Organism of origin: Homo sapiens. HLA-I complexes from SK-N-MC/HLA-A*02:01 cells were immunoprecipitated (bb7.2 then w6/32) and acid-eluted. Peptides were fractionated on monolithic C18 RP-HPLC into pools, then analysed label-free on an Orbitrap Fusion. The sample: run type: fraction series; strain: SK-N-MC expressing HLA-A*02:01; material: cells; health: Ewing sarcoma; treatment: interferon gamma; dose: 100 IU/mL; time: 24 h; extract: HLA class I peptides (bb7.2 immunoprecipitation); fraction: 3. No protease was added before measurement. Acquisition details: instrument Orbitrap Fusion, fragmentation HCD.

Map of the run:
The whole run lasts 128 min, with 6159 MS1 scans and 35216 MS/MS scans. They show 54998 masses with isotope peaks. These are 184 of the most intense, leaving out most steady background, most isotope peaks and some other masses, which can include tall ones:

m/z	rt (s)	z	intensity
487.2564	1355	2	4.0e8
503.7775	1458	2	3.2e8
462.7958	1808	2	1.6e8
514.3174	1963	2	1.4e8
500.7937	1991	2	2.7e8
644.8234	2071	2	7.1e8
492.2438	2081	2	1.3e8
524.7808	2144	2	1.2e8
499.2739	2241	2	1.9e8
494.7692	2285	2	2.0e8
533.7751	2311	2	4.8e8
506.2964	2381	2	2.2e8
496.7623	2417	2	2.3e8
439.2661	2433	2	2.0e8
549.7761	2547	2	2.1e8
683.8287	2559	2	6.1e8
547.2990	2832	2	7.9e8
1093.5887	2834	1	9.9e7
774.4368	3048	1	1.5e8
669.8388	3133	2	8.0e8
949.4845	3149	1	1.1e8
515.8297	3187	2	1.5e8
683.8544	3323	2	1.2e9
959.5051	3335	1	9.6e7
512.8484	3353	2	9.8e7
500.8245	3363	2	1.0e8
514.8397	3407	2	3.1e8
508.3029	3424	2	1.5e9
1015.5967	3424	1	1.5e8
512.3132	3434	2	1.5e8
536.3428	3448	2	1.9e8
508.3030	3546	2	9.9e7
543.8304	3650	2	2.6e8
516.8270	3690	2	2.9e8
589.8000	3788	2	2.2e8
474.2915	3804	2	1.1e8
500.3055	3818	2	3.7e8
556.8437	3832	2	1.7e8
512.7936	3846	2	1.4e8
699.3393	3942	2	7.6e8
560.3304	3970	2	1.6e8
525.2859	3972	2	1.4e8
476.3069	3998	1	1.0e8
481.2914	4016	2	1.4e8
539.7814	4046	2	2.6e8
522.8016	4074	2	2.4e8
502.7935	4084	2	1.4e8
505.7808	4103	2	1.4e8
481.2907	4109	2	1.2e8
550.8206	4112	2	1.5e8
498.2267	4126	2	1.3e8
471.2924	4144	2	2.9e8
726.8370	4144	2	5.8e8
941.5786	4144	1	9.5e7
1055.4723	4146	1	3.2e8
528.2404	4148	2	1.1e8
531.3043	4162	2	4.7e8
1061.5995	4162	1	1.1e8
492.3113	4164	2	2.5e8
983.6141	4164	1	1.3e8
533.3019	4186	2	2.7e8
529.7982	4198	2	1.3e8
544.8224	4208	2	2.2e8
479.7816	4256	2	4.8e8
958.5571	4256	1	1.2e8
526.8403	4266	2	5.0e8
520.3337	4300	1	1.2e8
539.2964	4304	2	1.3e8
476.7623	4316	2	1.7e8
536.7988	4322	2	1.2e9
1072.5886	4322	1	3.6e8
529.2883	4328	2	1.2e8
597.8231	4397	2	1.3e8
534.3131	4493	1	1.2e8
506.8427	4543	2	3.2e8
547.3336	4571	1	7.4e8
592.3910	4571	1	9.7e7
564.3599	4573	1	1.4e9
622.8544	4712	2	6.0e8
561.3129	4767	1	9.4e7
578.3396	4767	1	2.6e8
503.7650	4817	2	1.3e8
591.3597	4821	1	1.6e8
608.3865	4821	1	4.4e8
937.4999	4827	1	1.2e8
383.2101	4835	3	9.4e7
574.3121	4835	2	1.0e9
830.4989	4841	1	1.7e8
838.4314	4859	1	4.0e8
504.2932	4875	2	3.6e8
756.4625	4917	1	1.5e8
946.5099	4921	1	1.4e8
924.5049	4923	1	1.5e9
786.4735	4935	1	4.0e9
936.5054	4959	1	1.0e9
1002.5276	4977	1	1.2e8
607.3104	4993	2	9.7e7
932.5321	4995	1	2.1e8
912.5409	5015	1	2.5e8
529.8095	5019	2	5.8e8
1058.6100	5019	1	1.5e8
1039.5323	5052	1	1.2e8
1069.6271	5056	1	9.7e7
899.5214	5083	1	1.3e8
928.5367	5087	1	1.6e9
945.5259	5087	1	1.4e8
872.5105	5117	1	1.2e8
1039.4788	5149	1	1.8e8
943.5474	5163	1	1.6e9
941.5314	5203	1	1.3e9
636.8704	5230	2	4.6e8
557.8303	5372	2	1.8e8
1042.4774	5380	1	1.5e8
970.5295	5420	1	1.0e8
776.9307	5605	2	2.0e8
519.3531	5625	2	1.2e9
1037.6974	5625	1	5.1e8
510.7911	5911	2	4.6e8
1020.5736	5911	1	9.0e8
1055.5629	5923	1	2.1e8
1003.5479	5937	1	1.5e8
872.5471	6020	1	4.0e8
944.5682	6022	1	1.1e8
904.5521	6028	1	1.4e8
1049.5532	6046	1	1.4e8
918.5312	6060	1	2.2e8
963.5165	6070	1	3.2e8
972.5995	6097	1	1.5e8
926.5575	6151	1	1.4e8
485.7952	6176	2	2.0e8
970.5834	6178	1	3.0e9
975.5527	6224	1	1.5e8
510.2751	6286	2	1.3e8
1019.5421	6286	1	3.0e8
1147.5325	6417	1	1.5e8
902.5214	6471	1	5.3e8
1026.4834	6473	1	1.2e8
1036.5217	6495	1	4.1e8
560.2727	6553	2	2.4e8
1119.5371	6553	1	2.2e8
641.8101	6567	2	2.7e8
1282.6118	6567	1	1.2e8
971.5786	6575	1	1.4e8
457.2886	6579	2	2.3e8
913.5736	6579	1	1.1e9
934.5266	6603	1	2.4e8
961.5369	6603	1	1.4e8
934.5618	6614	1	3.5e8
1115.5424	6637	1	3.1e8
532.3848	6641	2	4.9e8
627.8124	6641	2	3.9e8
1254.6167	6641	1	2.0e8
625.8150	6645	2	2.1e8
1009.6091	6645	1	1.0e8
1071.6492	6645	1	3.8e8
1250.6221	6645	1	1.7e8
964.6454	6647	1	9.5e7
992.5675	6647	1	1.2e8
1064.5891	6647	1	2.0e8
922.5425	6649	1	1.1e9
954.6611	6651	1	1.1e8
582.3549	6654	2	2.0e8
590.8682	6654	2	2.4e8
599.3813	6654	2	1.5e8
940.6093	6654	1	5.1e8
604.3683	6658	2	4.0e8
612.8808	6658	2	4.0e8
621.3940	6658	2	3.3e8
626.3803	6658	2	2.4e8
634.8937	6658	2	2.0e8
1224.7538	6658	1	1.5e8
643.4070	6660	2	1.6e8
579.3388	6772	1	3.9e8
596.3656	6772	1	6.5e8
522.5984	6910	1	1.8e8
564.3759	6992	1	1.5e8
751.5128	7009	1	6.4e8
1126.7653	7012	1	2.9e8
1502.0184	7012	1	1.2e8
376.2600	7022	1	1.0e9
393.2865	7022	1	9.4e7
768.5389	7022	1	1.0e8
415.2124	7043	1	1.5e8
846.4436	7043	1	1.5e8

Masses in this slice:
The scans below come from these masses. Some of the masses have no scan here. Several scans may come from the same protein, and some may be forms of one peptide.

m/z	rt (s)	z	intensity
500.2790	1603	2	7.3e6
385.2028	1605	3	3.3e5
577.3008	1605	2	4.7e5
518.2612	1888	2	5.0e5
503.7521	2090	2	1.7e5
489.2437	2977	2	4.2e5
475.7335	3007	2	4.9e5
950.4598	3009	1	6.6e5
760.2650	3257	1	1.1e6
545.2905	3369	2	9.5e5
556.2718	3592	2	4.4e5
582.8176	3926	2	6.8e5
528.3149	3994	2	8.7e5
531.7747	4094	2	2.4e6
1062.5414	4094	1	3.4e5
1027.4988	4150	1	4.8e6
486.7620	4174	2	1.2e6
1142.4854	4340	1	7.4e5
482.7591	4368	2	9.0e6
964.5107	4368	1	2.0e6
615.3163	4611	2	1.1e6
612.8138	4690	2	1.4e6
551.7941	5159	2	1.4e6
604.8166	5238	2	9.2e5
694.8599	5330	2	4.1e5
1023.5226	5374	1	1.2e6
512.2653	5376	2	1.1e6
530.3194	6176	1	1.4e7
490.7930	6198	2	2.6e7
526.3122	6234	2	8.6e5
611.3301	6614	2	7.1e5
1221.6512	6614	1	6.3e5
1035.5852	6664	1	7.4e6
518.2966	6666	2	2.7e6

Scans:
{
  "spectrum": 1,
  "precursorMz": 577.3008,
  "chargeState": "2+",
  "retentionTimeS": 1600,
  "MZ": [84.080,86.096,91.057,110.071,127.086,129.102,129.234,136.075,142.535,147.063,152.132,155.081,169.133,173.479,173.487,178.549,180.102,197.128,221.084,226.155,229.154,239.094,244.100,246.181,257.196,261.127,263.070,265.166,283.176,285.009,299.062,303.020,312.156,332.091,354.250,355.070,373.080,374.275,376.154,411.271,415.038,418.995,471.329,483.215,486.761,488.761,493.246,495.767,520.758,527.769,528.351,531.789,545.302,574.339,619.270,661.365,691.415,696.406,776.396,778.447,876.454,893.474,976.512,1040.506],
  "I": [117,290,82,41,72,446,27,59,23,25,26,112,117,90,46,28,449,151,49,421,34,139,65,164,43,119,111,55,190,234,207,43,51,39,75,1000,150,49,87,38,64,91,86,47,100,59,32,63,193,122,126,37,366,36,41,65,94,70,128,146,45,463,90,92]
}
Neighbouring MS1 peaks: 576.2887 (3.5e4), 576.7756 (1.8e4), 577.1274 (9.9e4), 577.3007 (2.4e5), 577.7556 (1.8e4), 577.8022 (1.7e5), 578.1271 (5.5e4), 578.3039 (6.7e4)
Rank 1: LM(+15.99)DSYGPKKV
Match confidence: secure, 99%
From: Fanconi anemia group I protein (FANCI, Q9NVI1)
Peaks accounted for: immonium K-NH3 (84.080), immonium L/I (86.096), immonium Y (136.075), b2-CH4SO (197.128), y2-NH3 (229.154), y2 (246.181), b2 (261.127), internal GPK (283.176), b3-CH4SO (312.156), internal PKK (354.250), y3 (374.275), b3 (376.154), internal GPKK (411.271), y4 (471.329), y9-CH4SO 2+ (488.761), y9 2+ (520.758), y5 (528.351), prec-CH4SO 2+ (545.302), b6-CH4SO (619.270), y6 (691.415), y7 (778.447), y8-NH3 (876.454), y8 (893.474), y9-CH4SO (976.512), y9 (1040.506)

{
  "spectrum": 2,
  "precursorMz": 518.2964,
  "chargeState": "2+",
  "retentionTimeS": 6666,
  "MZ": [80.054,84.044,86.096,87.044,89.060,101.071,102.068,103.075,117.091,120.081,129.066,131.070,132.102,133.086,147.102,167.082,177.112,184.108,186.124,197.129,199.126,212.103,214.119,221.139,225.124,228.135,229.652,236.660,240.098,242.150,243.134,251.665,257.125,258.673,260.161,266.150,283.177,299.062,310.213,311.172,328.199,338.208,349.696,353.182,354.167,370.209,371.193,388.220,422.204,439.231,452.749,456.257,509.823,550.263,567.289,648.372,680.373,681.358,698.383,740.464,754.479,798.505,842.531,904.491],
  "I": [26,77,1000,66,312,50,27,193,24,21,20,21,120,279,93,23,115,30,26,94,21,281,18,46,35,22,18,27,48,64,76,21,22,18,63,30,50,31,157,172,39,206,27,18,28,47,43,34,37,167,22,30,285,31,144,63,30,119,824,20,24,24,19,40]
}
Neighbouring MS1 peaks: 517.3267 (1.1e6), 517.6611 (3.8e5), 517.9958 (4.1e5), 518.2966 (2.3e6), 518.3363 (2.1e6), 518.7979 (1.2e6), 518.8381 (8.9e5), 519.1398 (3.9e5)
Rank 1: (-17.03)-QLIPNVQQL
Match confidence: secure, 99%
From: Ras-related GTP-binding protein A (RRAGA, Q7L523) (or a close relative)
Peaks accounted for: a1 (84.044), immonium L/I (86.096), immonium Q (101.071), y1 (132.102), internal PN-CO (184.108), internal NV-CO (186.124), a2 (197.129), internal PN (212.103), internal NV (214.119), b2 (225.124), internal VQ (228.135), y2-H2O (242.150), y2-NH3 (243.134), internal QQ (257.125), y2 (260.161), a3 (310.213), internal PNV (311.172), b3 (338.208), y3-H2O (370.209), y3-NH3 (371.193), y3 (388.220), internal PNVQ (439.231), internal PNVQQ (567.289), b6 (648.372), y6-NH3 (681.358), y6 (698.383), b8 (904.491)

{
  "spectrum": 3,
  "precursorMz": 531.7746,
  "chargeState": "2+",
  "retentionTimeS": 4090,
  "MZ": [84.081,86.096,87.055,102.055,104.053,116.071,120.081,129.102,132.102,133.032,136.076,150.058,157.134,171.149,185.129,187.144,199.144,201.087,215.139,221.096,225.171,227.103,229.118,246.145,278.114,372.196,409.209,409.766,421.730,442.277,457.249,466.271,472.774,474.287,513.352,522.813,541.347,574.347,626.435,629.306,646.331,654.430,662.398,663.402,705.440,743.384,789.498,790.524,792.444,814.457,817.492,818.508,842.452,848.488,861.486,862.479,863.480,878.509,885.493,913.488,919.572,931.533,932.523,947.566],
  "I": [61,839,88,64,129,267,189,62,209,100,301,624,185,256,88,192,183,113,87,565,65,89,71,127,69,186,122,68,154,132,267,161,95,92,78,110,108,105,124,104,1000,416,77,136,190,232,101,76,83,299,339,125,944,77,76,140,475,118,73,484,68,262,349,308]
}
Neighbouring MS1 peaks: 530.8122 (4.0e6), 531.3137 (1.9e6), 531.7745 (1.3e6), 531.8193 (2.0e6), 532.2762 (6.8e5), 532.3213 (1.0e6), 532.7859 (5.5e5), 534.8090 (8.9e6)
Rank 1: RLFNDPVAM
Match confidence: secure, 99%
From: Dol-P-Man:Man(5)GlcNAc(2)-PP-Dol alpha-1,3-mannosyltransferase (ALG3, Q92685)
Peaks accounted for: immonium L/I (86.096), immonium N (87.055), immonium M (104.053), immonium F (120.081), y1 (150.058), y2 (221.096), b6 2+ (372.196), b7 2+ (421.730), b8 2+ (457.249), b5-NH3 (629.306), b5 (646.331), b6 (743.384), a7 (814.457), b7 (842.452), a8 (885.493), b8 (913.488)

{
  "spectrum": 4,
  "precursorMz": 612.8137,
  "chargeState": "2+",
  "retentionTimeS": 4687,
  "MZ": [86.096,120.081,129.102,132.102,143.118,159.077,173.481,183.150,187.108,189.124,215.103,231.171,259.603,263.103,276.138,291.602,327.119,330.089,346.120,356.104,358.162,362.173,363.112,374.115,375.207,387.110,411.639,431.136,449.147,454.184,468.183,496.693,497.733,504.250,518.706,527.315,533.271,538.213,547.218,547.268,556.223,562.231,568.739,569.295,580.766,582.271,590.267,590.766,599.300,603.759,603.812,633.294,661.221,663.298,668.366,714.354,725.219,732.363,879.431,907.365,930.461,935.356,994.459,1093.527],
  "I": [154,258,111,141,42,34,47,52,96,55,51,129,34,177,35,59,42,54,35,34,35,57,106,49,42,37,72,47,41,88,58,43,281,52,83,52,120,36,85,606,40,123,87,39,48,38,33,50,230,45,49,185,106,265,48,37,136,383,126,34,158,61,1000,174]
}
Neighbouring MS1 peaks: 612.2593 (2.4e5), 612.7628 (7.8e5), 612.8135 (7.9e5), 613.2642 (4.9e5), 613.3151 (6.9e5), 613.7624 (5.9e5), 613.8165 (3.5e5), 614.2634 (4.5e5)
Rank 1: KM(+15.99)VEEVFDVL
Match confidence: secure, 99%
From: General transcription factor II-I repeat domain-containing protein 1 (GTF2IRD1, Q9UHL9)
Peaks accounted for: immonium L/I (86.096), immonium F (120.081), y1 (132.102), internal DV-CO (187.108), internal DV (215.103), y2 (231.171), internal FD (263.103), b2 (276.138), internal VEE (358.162), internal VFD (362.173), b3 (375.207), b8 2+ (497.733), b4 (504.250), b9 2+ (547.268), b5-CH4SO (569.295), prec-H2O 2+ (603.812), b5 (633.294), b6-CH4SO (668.366), b6-H2O (714.354), b6 (732.363), b7 (879.431), b8-CH4SO (930.461), b8 (994.459), b9 (1093.527)

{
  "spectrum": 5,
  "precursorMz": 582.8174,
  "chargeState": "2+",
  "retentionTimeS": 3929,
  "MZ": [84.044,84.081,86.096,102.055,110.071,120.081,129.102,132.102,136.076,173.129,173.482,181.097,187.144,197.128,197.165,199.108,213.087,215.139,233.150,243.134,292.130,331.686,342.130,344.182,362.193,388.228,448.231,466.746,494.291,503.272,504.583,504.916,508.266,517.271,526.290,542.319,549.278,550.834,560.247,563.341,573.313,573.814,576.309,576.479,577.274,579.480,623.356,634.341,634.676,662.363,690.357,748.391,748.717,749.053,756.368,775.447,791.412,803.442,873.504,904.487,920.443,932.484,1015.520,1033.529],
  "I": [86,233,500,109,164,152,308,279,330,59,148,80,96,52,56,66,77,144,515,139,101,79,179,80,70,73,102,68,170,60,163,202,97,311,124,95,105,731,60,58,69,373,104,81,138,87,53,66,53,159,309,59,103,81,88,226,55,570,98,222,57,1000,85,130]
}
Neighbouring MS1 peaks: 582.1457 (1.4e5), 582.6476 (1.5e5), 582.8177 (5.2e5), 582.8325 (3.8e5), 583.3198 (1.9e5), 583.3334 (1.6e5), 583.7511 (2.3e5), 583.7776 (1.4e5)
Rank 1: YQRELLETL
Match confidence: probable, 95%
From: U3 small nucleolar RNA-associated protein 15 homolog (UTP15, Q8TED0)
Peaks accounted for: immonium E-H2O (84.044), immonium L/I (86.096), immonium E (102.055), y1 (132.102), immonium Y (136.076), y2-H2O (215.139), y2 (233.150), internal EL (243.134), b2 (292.130), y3-H2O (344.182), y3 (362.193), b3 (448.231), b7 2+ (466.746), b8-H2O 2+ (508.266), b8 2+ (517.271), a4 (549.278), b4-NH3 (560.247), prec-H2O 2+ (573.814), b4 (577.274), a5 (662.363), b5 (690.357), a6 (775.447), b6 (803.442), y7 (873.504), a7 (904.487), b7 (932.484), b8-H2O (1015.520), b8 (1033.529)

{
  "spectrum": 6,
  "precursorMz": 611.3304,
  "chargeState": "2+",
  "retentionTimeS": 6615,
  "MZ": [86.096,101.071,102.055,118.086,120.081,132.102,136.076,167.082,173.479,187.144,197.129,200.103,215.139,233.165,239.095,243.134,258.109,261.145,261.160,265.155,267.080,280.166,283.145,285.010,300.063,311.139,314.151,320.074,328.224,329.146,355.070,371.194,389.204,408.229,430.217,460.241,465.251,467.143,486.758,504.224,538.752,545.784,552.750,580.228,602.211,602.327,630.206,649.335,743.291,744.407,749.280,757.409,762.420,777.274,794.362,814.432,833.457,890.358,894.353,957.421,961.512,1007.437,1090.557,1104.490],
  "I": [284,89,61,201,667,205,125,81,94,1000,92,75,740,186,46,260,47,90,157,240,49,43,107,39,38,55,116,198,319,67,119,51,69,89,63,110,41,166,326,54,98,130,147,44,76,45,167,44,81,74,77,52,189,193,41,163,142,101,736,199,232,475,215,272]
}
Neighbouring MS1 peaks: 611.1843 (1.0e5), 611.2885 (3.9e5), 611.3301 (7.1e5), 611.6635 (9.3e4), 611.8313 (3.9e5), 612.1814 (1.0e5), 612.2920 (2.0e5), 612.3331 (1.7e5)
Rank 1: FLFGPSLAQEL
Match confidence: secure, 99%
From: Adenine phosphoribosyltransferase (APRT, P07741)
Peaks accounted for: immonium L/I (86.096), immonium Q (101.071), immonium E (102.055), immonium F (120.081), y1 (132.102), a2 (233.165), y2-H2O (243.134), y2 (261.145), b2 (261.160), internal AQE (329.146), y3-H2O (371.194), y3 (389.204), b3 (408.229), y4 (460.241), b4 (465.251), prec-H2O 2+ (602.327), b6 (649.335), b7-H2O (744.407), y7 (757.409), b7 (762.420), y8 (814.432), b8 (833.457), b9 (961.512), b10 (1090.557)

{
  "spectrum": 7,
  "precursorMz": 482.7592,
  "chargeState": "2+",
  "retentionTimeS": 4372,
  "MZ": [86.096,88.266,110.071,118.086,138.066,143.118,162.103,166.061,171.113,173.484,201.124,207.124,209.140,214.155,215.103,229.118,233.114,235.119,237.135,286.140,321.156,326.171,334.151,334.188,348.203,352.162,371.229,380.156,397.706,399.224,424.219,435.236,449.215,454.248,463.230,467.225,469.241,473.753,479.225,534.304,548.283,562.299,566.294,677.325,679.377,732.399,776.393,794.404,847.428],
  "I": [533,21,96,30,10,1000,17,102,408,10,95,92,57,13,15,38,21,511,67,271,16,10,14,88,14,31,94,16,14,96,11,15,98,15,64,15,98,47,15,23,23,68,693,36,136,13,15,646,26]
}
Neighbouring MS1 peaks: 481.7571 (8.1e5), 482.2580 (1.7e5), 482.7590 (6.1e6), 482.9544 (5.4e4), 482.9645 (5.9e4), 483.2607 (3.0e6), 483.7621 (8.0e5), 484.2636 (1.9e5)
Rank 1: GLDIPHVDV
Match confidence: secure, 99%
From: Probable ATP-dependent RNA helicase DDX47 (DDX47, Q9H0S4)
Peaks accounted for: immonium L/I (86.096), immonium H (110.071), y1 (118.086), a2 (143.118), b2 (171.113), internal LD-CO (201.124), internal PH-CO (207.124), internal HV-CO (209.140), y2-H2O (215.103), internal LD (229.118), y2 (233.114), internal PH (235.119), internal HV (237.135), b3 (286.140), internal DIP (326.171), internal PHV (334.188), internal IPH (348.203), internal HVD (352.162), a4 (371.229), y7 2+ (397.706), b4 (399.224), b8 2+ (424.219), internal PHVD (449.215), y8 2+ (454.248), internal DIPH (463.230), y4 (469.241), prec-H2O 2+ (473.753), y5-H2O (548.283), y5 (566.294), y6 (679.377), b7 (732.399), y7-H2O (776.393), y7 (794.404), b8 (847.428)

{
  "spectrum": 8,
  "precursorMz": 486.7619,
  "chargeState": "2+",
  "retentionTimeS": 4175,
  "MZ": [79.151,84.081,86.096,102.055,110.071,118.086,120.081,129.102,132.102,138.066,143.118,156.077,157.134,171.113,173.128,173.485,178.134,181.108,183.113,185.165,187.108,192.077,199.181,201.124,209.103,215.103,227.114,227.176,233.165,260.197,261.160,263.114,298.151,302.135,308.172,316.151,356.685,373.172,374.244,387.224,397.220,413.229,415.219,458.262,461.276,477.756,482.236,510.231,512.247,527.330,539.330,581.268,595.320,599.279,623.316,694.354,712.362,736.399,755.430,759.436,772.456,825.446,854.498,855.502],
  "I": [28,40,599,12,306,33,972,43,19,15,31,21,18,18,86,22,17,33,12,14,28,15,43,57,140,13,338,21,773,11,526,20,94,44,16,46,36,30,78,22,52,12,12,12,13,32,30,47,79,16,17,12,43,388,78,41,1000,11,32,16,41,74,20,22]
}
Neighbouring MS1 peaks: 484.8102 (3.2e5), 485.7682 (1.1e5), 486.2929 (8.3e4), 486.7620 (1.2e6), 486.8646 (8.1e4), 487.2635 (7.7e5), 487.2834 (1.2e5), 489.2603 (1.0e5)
Rank 1: FLLSDVAHA
Match confidence: secure, 99%
From: Zinc finger protein 644 (ZNF644, Q9H582)
Peaks accounted for: immonium L/I (86.096), immonium H (110.071), immonium F (120.081), internal VA-CO (143.118), internal VA (171.113), internal LS-CO (173.128), internal LS-H2O (183.113), internal DV-CO (187.108), internal LL-CO (199.181), internal LS (201.124), y2-H2O (209.103), internal DV (215.103), y2 (227.114), internal LL (227.176), a2 (233.165), b2 (261.160), y3 (298.151), internal SDV (302.135), internal VAH (308.172), internal LSD (316.151), y7 2+ (356.685), internal SDVA (373.172), b3 (374.244), y4 (397.220), y8 2+ (413.229), internal LSDV (415.219), b4 (461.276), prec-H2O 2+ (477.756), y5 (512.247), y6-H2O (581.268), y6 (599.279), y7-H2O (694.354), y7 (712.362), y8 (825.446)

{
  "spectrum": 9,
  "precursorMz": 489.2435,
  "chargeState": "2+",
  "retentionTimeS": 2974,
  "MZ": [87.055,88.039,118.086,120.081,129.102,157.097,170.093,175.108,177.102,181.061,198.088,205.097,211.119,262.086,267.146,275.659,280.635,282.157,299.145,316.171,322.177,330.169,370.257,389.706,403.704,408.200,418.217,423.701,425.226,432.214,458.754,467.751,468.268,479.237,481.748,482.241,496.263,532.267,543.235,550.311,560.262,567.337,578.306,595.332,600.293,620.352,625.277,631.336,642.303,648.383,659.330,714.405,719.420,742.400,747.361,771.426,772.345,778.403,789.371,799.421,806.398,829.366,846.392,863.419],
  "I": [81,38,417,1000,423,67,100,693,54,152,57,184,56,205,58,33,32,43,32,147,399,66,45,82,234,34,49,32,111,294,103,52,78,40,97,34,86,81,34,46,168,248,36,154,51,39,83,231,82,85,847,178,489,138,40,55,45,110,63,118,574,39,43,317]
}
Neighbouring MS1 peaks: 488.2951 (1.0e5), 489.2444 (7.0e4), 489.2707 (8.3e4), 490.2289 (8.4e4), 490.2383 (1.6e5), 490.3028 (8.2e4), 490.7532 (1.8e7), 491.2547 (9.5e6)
Rank 1: unknown

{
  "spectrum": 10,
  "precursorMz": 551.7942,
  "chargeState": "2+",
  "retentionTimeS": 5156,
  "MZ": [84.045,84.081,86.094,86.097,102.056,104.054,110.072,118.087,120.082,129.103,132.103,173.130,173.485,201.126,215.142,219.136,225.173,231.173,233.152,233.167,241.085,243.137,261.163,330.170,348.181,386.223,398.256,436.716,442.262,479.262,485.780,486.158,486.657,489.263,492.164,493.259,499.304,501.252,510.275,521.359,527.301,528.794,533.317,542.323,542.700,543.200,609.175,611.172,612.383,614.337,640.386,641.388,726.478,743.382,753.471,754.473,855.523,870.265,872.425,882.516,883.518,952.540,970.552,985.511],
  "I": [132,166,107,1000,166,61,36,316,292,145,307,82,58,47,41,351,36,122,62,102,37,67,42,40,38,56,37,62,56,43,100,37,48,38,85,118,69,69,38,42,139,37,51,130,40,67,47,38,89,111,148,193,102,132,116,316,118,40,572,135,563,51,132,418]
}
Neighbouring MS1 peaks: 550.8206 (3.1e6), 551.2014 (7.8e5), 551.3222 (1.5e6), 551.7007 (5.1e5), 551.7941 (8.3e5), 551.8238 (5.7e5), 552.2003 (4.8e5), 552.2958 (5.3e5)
Rank 1: KAWDIEELV
Match confidence: secure, 99%
From: Fanconi anemia group J protein (BRIP1, Q9BX63)
Peaks accounted for: immonium E-H2O (84.045), immonium K-NH3 (84.081), immonium L/I (86.097), immonium E (102.056), y1 (118.087), y2 (231.173), b3 (386.223), b7 2+ (436.716), y4 (489.263), b8 2+ (493.259), b4 (501.252), b5 (614.337), b6 (743.382), b7 (872.425), b8 (985.511)

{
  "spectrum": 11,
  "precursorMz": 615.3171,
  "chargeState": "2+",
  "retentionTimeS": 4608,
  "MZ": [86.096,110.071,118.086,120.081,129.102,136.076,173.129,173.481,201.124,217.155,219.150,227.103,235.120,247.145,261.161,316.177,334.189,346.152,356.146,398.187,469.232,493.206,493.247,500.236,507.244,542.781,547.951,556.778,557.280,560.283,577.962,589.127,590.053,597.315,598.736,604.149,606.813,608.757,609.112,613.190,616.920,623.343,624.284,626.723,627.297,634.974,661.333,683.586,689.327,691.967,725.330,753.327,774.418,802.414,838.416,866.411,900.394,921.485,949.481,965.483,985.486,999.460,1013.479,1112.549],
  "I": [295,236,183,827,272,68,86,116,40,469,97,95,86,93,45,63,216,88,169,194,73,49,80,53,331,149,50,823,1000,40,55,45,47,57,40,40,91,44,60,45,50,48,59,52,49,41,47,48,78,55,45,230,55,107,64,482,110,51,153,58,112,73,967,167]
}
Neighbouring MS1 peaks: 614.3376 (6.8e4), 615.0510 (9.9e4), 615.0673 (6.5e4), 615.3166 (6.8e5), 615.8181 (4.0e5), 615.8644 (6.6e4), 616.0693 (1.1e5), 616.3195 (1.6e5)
Rank 1: LM(+15.99)HPEELFVV
Match confidence: secure, 99%
From: General transcription factor II-I repeat domain-containing protein 1 (GTF2IRD1, Q9UHL9)
Peaks accounted for: immonium L/I (86.096), immonium H (110.071), y1 (118.086), immonium F (120.081), y2 (217.155), internal FV-CO (219.150), internal PE (227.103), internal HP (235.120), internal FV (247.145), internal LF (261.161), b3-CH4SO (334.189), internal PEE (356.146), b3 (398.187), internal PEEL (469.232), internal HPEE (493.206), b8 2+ (507.244), b9 2+ (556.778), b9 2+ isotope (557.280), b5-CH4SO (560.283), b5 (624.284), b6-CH4SO (689.327), a6 (725.330), b6 (753.327), b7-CH4SO (802.414), a7 (838.416), b7 (866.411), b8-CH4SO (949.481), a8 (985.486), b8 (1013.479), b9 (1112.549)

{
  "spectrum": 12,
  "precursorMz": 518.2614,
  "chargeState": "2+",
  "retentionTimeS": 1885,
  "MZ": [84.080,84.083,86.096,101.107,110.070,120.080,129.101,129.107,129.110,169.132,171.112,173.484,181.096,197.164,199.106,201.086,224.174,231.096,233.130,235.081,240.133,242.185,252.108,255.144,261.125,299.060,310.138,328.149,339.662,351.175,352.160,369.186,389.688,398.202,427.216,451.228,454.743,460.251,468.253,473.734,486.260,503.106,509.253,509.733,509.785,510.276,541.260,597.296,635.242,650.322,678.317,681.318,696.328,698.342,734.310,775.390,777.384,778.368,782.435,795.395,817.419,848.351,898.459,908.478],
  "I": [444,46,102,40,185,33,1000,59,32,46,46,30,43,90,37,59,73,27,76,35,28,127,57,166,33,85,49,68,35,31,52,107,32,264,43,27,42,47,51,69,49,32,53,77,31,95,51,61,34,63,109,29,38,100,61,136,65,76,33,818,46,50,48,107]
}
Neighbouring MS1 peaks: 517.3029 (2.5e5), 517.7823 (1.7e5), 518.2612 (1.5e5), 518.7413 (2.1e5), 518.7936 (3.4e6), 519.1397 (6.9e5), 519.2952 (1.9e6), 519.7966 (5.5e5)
Rank 1: unassigned
A peptide near this m/z would explain some peaks: KLPTEVNHV/2 at m/z 518.79, with b2 (242.185), y2 (255.144), y3 (369.186), y4 (468.253), y5 (597.296), y6 (698.342), b7 (782.435), y7 (795.395), y8 (908.478)

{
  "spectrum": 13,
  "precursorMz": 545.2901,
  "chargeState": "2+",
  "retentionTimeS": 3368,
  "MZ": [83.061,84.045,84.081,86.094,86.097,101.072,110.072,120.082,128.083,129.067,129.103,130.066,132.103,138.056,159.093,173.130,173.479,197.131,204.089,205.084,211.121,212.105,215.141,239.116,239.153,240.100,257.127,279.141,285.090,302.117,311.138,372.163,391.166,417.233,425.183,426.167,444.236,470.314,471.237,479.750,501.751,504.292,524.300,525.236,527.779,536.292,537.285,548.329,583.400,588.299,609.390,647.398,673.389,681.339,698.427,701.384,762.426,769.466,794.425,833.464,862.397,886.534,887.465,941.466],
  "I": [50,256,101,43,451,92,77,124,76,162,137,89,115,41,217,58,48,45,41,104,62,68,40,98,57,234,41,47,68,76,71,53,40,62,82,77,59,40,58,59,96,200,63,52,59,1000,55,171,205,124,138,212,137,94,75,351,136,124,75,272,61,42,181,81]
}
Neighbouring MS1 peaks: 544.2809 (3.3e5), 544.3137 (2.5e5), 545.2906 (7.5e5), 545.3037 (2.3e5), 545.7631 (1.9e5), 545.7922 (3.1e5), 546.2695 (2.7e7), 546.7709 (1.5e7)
Rank 1: QQADVRLM(+15.99)L
Match confidence: secure, 99%
From: Fanconi anemia group I protein (FANCI, Q9NVI1)
Peaks accounted for: immonium Q-NH3 (84.045), immonium L/I (86.097), a1 (101.072), y1 (132.103), y2-CH4SO (215.141), b2-H2O (239.116), b2-NH3 (240.100), b2 (257.127), y2 (279.141), b3-NH3 (311.138), y7 2+ (417.233), b4-H2O (425.183), b4-NH3 (426.167), b8-NH3 2+ (471.237), b8 2+ (479.750), b5-NH3 (525.236), prec-H2O 2+ (536.292), y4 (548.329), y5-CH4SO (583.400), y5 (647.398), b6-NH3 (681.339), y6-CH4SO (698.427), y6 (762.426), y7-CH4SO (769.466), b7-NH3 (794.425), y7 (833.464), b8-NH3 (941.466)
Probable co-eluting peptide: RIM(+15.99)GNIWDA/2 at m/z 546.27, with y2 (205.084), y3 (391.166), b5 (588.299), b6 (701.384), b7 (887.465)

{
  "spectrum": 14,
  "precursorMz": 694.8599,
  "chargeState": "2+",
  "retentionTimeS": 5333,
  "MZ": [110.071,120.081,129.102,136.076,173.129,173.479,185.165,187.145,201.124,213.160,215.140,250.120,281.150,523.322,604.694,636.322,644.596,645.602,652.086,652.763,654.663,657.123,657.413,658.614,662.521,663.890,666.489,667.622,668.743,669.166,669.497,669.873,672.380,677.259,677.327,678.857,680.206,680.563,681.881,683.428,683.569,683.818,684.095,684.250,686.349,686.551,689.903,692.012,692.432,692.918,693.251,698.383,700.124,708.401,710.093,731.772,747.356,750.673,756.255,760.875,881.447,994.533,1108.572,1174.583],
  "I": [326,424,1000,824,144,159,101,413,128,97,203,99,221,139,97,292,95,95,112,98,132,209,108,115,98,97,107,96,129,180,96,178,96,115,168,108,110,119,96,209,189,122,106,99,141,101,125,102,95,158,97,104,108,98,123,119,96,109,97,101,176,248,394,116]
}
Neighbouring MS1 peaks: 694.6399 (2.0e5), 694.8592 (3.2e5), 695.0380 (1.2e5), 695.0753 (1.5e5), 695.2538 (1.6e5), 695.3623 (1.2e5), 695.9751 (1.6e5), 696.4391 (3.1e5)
Rank 1: TLFKEDFINYV
Match confidence: secure, 98%
From: U3 small nucleolar RNA-associated protein 6 homolog (UTP6, Q9NYH9)
Peaks accounted for: immonium F (120.081), immonium Y (136.076), a2 (187.145), b2 (215.140), y2 (281.150), b10 2+ (636.322), prec-NH3 2+ (686.349), b7 (881.447), b8 (994.533), b9 (1108.572), y9 (1174.583)

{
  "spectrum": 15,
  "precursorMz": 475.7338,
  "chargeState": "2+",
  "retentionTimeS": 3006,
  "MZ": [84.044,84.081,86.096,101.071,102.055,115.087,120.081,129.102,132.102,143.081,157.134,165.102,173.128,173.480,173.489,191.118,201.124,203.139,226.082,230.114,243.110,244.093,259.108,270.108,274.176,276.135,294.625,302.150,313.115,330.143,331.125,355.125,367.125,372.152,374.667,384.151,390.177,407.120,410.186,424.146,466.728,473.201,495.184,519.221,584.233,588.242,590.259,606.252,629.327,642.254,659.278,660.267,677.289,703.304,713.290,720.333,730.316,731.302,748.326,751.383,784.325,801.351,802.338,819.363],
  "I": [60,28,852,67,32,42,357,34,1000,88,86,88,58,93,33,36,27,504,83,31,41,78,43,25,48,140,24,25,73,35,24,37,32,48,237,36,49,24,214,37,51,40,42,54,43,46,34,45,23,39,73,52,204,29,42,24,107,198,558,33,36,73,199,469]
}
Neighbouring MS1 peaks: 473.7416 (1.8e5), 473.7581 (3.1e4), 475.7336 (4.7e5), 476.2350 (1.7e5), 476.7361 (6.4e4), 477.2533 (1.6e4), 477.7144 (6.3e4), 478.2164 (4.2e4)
Rank 1: FQNESAAAL
Match confidence: secure, 99%
From: Importin-9 (IPO9, Q96P70)
Peaks accounted for: immonium E-H2O (84.044), immonium L/I (86.096), immonium Q (101.071), immonium E (102.055), internal AA-CO (115.087), immonium F (120.081), y1 (132.102), internal AA (143.081), y2 (203.139), internal NE-H2O (226.082), internal SAA (230.114), internal QN (243.110), internal NE (244.093), b2-NH3 (259.108), y3 (274.176), b2 (276.135), internal NES-H2O (313.115), internal NES (331.125), internal QNE (372.152), b3 (390.177), prec-H2O 2+ (466.728), b4 (519.221), b5-H2O (588.242), b5 (606.252), b6-H2O (659.278), b6-NH3 (660.267), b6 (677.289), a7 (720.333), b7-H2O (730.316), b7-NH3 (731.302), b7 (748.326), b8-H2O (801.351), b8-NH3 (802.338), b8 (819.363)

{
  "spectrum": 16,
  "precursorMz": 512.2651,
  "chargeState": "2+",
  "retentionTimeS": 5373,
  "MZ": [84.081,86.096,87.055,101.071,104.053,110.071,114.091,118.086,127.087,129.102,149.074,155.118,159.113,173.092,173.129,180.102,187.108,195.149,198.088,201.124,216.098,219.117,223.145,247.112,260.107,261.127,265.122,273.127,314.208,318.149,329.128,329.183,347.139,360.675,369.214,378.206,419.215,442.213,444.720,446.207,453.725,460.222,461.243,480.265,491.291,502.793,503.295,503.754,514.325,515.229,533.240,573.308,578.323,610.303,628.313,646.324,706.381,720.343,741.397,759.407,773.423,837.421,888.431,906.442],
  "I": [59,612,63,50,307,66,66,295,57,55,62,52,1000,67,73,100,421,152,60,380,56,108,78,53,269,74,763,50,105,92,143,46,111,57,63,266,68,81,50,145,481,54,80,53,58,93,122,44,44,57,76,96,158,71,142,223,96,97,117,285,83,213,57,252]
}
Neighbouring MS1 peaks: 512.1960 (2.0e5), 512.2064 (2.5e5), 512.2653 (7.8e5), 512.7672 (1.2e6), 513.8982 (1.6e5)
Rank 1: SVMQSLIM(+15.99)V
Match confidence: secure, 99%
From: Importin-9 (IPO9, Q96P70)
Peaks accounted for: immonium L/I (86.096), immonium Q (101.071), immonium M (104.053), y1 (118.086), a2 (159.113), b2 (187.108), internal QS-H2O (198.088), y2-CH4SO (201.124), internal QS (216.098), y2-H2O (247.112), internal MQ (260.107), internal IM(+15.99) (261.127), y2 (265.122), y3-CH4SO (314.208), b3 (318.149), internal MQS-H2O (329.128), internal QSL (329.183), internal MQS (347.139), y3 (378.206), b4 (446.207), internal MQSL (460.222), internal SLIM(+15.99) (461.243), prec-CH4SO 2+ (480.265), y4 (491.291), prec-NH3 2+ (503.754), y5-CH4SO (514.325), b5-H2O (515.229), b5 (533.240), y5 (578.323), b6-H2O (628.313), b6 (646.324), y6 (706.381), b7-H2O (741.397), b7 (759.407), y7-CH4SO (773.423), y7 (837.421), b8-H2O (888.431), b8 (906.442)

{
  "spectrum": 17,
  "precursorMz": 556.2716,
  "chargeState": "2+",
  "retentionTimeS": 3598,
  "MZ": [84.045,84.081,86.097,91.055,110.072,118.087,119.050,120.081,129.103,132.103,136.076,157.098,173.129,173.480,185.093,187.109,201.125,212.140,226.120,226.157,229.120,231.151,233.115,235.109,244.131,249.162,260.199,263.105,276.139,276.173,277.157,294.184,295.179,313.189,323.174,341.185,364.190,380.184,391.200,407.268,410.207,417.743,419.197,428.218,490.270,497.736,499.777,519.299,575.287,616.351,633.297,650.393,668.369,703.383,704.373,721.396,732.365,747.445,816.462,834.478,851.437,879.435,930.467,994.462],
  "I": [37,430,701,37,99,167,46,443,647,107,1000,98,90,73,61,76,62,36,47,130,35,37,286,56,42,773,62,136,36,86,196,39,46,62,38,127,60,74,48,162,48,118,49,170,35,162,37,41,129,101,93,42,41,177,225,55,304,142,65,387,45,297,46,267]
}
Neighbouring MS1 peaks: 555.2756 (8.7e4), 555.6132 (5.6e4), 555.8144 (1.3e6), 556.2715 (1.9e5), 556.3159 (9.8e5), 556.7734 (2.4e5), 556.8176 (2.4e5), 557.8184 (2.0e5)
Compared with scan 4, the neutral mass is about 113.08 Da lighter. The peaks in common include scan 4's b2, b5, b6, b7, b8 and b8 2+. Moved by the same mass: scan 4's y2 to 118.087 (y1 here).
Rank 1: KM(+15.99)VEEVFDV
Match confidence: secure, 99%
From: General transcription factor II-I repeat domain-containing protein 1 (GTF2IRD1, Q9UHL9)
Peaks accounted for: immonium E-H2O (84.045), immonium K-NH3 (84.081), y1 (118.087), immonium F (120.081), b2-CH4SO (212.140), y2 (233.115), b2 (276.139), y3 (380.184), b8 2+ (497.736), b5 (633.297), b6-CH4SO (668.369), a6 (704.373), b6 (732.365), b7 (879.435), b8-CH4SO (930.467), b8 (994.462)
Probable co-eluting peptide: YISPKDFKI/2 at m/z 555.81, with y1 (132.103), y2 (260.199), b2 (277.157), b3 (364.190), y3 (407.268), y5 (650.393), y6 (747.445), y7 (834.478), b7 (851.437)

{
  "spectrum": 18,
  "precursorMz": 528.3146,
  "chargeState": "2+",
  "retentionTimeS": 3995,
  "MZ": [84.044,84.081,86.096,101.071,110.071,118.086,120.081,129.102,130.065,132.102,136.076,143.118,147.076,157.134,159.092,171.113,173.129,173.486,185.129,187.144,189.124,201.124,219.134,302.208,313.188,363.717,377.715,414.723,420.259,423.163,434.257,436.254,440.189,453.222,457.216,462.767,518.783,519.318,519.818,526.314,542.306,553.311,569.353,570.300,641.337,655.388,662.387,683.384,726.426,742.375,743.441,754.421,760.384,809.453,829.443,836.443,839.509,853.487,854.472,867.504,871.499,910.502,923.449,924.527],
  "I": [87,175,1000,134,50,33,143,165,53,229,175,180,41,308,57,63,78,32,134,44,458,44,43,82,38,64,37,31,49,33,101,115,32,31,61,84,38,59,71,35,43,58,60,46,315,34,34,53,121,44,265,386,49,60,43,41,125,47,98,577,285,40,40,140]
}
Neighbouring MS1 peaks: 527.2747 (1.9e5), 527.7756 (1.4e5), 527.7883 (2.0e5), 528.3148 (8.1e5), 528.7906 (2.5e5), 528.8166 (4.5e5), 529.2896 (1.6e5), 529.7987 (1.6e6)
Rank 1: ALQGRDIIGL
Match confidence: secure, 99%
From: Probable ATP-dependent RNA helicase DDX47 (DDX47, Q9H0S4)
Peaks accounted for: immonium Q-NH3 (84.044), immonium L/I (86.096), immonium Q (101.071), y1 (132.102), a2 (157.134), y2-H2O (171.113), b2 (185.129), y2 (189.124), y3 (302.208), b3 (313.188), b7 2+ (377.715), b8 2+ (434.257), y8 2+ (436.254), internal QGRD (457.216), b9 2+ (462.767), b5 (526.314), b6 (641.337), a7 (726.426), y7 (743.441), b7 (754.421), a8 (839.509), y8-H2O (853.487), y8-NH3 (854.472), b8 (867.504), y8 (871.499), b9 (924.527)

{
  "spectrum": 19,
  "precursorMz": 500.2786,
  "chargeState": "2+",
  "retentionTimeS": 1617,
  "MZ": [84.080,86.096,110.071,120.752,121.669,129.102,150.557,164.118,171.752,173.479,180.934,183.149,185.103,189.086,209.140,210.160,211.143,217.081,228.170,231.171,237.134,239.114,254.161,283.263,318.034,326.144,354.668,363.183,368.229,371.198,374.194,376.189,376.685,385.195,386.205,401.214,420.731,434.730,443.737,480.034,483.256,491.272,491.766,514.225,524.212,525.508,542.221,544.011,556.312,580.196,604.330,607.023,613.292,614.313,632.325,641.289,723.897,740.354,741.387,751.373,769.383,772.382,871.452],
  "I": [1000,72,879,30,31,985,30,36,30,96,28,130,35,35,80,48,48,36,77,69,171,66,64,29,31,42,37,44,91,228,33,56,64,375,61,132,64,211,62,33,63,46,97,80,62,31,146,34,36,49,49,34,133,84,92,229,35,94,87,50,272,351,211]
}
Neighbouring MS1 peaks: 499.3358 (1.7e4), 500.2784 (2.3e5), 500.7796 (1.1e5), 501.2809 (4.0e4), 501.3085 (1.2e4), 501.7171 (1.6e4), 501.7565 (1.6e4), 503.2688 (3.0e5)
Rank 1: KVSESTHVL
Match confidence: secure, 99%
From: Importin-9 (IPO9, Q96P70)
Peaks accounted for: immonium K-NH3 (84.080), immonium L/I (86.096), immonium H (110.071), internal ST (189.086), internal HV-CO (209.140), b2-H2O (210.160), b2-NH3 (211.143), internal SE (217.081), b2 (228.170), y2 (231.171), internal HV (237.134), internal TH (239.114), internal STH (326.144), y3 (368.229), b7-H2O 2+ (376.189), b7-NH3 2+ (376.685), b7 2+ (385.195), b8 2+ (434.730), prec-H2O 2+ (491.272), prec-NH3 2+ (491.766), y5 (556.312), a6 (604.330), b6-H2O (614.313), b6 (632.325), a7 (741.387), b7-H2O (751.373), b7 (769.383), y7 (772.382), y8 (871.452)

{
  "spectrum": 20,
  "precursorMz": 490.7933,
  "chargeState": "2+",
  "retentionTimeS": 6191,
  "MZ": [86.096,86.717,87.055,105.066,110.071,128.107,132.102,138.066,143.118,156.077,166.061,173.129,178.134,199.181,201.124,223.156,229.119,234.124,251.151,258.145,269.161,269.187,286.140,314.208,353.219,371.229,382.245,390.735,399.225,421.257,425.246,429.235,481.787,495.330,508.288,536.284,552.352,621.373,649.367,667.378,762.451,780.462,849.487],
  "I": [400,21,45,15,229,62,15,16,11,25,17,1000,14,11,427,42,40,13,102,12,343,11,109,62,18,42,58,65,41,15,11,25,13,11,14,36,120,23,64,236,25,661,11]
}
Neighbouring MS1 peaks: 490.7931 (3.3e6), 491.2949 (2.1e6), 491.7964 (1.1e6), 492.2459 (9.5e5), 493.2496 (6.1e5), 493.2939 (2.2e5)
Rank 1: SILDGLIHL
Match confidence: secure, 99%
From: Importin-9 (IPO9, Q96P70)
Peaks accounted for: immonium L/I (86.096), immonium H (110.071), y1 (132.102), a2 (173.129), b2 (201.124), internal LD (229.119), y2-H2O (251.151), y2 (269.161), internal LDG (286.140), b3 (314.208), y3 (382.245), y7 2+ (390.735), internal ILDG (399.225), internal GLIH (421.257), b8 2+ (425.246), b4 (429.235), prec-H2O 2+ (481.787), y4 (495.330), y5 (552.352), y6-H2O (649.367), y6 (667.378), y7-H2O (762.451), y7 (780.462), b8 (849.487)

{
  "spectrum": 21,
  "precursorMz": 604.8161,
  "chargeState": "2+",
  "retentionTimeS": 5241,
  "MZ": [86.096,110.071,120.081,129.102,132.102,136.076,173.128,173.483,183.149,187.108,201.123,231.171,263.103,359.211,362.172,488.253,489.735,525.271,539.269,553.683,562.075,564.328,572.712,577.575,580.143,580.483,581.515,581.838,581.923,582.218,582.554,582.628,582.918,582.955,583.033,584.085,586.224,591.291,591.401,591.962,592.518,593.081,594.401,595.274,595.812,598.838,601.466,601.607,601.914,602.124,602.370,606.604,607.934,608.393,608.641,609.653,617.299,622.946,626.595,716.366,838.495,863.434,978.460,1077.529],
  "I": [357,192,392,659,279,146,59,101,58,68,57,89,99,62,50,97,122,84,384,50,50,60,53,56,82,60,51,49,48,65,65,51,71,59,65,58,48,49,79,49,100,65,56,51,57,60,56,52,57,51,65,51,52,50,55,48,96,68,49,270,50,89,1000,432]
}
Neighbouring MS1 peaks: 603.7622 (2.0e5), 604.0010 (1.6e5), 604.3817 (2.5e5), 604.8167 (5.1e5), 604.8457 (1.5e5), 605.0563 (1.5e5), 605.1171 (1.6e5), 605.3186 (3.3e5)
Compared with scan 4, this peptide measures about 16.00 Da lighter. The peaks in common include scan 4's y1 and y2. Moved by the same mass: scan 4's b3 to 359.211, b4 to 488.253, b5 to 617.299, b6 to 716.366, b7 to 863.434.
Rank 1: KMVEEVFDVL
Match confidence: secure, 99%
From: General transcription factor II-I repeat domain-containing protein 1 (GTF2IRD1, Q9UHL9)
Peaks accounted for: immonium L/I (86.096), immonium F (120.081), y1 (132.102), y2 (231.171), internal FD (263.103), b3 (359.211), internal VFD (362.172), b4 (488.253), b8 2+ (489.735), b9 2+ (539.269), prec-H2O 2+ (595.812), b5 (617.299), b6 (716.366), b7 (863.434), b8 (978.460), b9 (1077.529)

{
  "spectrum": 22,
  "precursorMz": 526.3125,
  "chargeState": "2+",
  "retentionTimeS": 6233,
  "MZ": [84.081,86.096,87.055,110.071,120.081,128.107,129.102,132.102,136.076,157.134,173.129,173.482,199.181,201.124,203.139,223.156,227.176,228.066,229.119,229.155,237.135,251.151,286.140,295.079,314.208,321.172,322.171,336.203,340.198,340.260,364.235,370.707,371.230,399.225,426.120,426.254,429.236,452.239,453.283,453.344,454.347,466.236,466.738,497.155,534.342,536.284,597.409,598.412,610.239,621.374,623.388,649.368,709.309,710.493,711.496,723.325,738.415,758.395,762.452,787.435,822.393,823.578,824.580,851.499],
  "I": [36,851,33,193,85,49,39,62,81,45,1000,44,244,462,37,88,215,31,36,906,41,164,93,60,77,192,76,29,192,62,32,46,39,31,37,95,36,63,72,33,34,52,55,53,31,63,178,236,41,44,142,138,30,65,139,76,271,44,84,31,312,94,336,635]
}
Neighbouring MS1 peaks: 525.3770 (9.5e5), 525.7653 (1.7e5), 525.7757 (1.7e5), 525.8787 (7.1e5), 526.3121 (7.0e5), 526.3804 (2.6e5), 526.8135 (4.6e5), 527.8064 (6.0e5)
Compared with scan 20, this peptide measures about 71.04 Da heavier. Recurring here: scan 20's b2, b3 and b4. Moved by the same mass: that scan's y1 to 203.139 (y2 here), y2 to 340.198 (y3 here), y3 to 453.283 (y4 here), y5 to 623.388 (y6 here), y6 to 738.415 (y7 here).
Rank 1: SILDGLIHLA
Match confidence: secure, 99%
From: Importin-9 (IPO9, Q96P70)
Peaks accounted for: immonium L/I (86.096), immonium H (110.071), a2 (173.129), b2 (201.124), y2 (203.139), internal IH-CO (223.156), internal LD (229.119), internal IH (251.151), internal LDG (286.140), b3 (314.208), y3 (340.198), internal LIH (364.235), internal ILDG (399.225), y8 2+ (426.254), b4 (429.236), y4 (453.283), y6 (623.388), y7 (738.415), y8 (851.499)
Probable co-eluting peptide: LLLLPRVLL/2 at m/z 525.38, with y1 (132.102), b2 (227.176), b3 (340.260), b4 (453.344), y5 (597.409), y6 (710.493), y7 (823.578)

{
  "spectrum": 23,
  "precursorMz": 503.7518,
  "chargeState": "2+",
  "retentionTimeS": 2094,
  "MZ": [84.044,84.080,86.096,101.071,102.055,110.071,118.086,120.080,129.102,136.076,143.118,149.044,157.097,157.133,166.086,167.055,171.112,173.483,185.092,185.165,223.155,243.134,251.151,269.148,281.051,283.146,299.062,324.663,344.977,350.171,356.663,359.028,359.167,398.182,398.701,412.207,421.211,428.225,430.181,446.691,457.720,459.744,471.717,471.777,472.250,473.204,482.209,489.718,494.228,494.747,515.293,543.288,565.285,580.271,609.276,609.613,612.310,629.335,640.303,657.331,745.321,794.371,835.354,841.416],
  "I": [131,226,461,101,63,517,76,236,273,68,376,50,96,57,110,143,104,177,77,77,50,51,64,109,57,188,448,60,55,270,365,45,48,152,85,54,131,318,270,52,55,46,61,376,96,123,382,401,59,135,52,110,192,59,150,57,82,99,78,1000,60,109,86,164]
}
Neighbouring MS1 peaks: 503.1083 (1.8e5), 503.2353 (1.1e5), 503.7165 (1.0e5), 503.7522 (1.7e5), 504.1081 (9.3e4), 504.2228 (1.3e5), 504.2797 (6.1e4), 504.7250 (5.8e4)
Rank 1: RVSEANPSF
Match confidence: probable, 95%
From: Protocadherin beta-2 (PCDHB2, Q9Y5E7) (or a close relative)
Peaks accounted for: immonium E-H2O (84.044), immonium E (102.055), immonium F (120.080), y1 (166.086), y3 (350.171), b8-H2O 2+ (412.207), b8 2+ (421.211), b4 (472.250), prec-H2O 2+ (494.747), a5 (515.293), b5 (543.288), a6 (629.335), b6-NH3 (640.303), b6 (657.331), b8 (841.416)

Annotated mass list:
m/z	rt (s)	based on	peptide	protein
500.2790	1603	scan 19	KVSESTHVL	IPO9
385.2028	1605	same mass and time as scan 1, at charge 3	LM(+15.99)DSYGPKKV	FANCI
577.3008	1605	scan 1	LM(+15.99)DSYGPKKV	FANCI
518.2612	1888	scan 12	unlabelled	-
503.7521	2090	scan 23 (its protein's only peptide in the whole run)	RVSEANPSF	PCDHB2 (or a close relative) (rests on one peptide)
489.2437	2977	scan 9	unlabelled	-
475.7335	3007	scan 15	FQNESAAAL	IPO9
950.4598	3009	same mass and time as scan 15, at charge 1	FQNESAAAL	IPO9
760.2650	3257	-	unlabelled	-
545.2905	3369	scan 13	QQADVRLM(+15.99)L	FANCI
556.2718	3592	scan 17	KM(+15.99)VEEVFDV	GTF2IRD1
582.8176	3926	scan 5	YQRELLETL	UTP15
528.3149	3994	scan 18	ALQGRDIIGL	DDX47
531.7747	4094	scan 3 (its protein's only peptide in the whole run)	RLFNDPVAM	ALG3 (rests on one peptide)
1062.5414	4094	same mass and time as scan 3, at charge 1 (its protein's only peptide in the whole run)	RLFNDPVAM	ALG3 (rests on one peptide)
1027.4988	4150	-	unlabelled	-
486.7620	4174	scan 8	FLLSDVAHA	ZNF644
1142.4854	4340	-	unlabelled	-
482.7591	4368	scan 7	GLDIPHVDV	DDX47
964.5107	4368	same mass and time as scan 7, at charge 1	GLDIPHVDV	DDX47
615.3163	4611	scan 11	LM(+15.99)HPEELFVV	GTF2IRD1
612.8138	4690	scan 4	KM(+15.99)VEEVFDVL	GTF2IRD1
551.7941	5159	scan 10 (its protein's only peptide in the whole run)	KAWDIEELV	BRIP1 (rests on one peptide)
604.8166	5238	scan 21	KMVEEVFDVL	GTF2IRD1
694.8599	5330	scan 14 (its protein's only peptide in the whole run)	TLFKEDFINYV	UTP6 (rests on one peptide)
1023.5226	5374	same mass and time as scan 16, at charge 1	SVMQSLIM(+15.99)V	IPO9
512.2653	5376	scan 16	SVMQSLIM(+15.99)V	IPO9
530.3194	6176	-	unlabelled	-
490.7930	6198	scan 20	SILDGLIHL	IPO9
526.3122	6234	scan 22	SILDGLIHLA	IPO9
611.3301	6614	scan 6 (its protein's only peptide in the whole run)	FLFGPSLAQEL	APRT (rests on one peptide)
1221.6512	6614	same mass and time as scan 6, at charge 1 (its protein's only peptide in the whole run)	FLFGPSLAQEL	APRT (rests on one peptide)
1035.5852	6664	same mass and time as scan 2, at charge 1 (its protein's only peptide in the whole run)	(-17.03)-QLIPNVQQL	RRAGA (or a close relative) (rests on one peptide)
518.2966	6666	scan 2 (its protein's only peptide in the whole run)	(-17.03)-QLIPNVQQL	RRAGA (or a close relative) (rests on one peptide)

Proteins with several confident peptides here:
- Scans 1 and 13: 2 peptides of Fanconi anemia group I protein (FANCI, Q9NVI1). These scans cover residues 389-398 and 597-605 of its 1328 residues.
- Scans 4, 11, 17 and 21: 3 peptides of General transcription factor II-I repeat domain-containing protein 1 (GTF2IRD1, Q9UHL9). These scans cover residues 130-139 and 595-604 of its 959 residues.
- Scans 7 and 18: 2 peptides of Probable ATP-dependent RNA helicase DDX47 (DDX47, Q9H0S4). These scans cover residues 58-67 and 326-334 of its 455 residues.
- Scans 15, 16, 19, 20 and 22: 5 peptides of Importin-9 (IPO9, Q96P70). These scans cover residues 413-421, 549-557, 563-572 and 800-808 of its 1041 residues.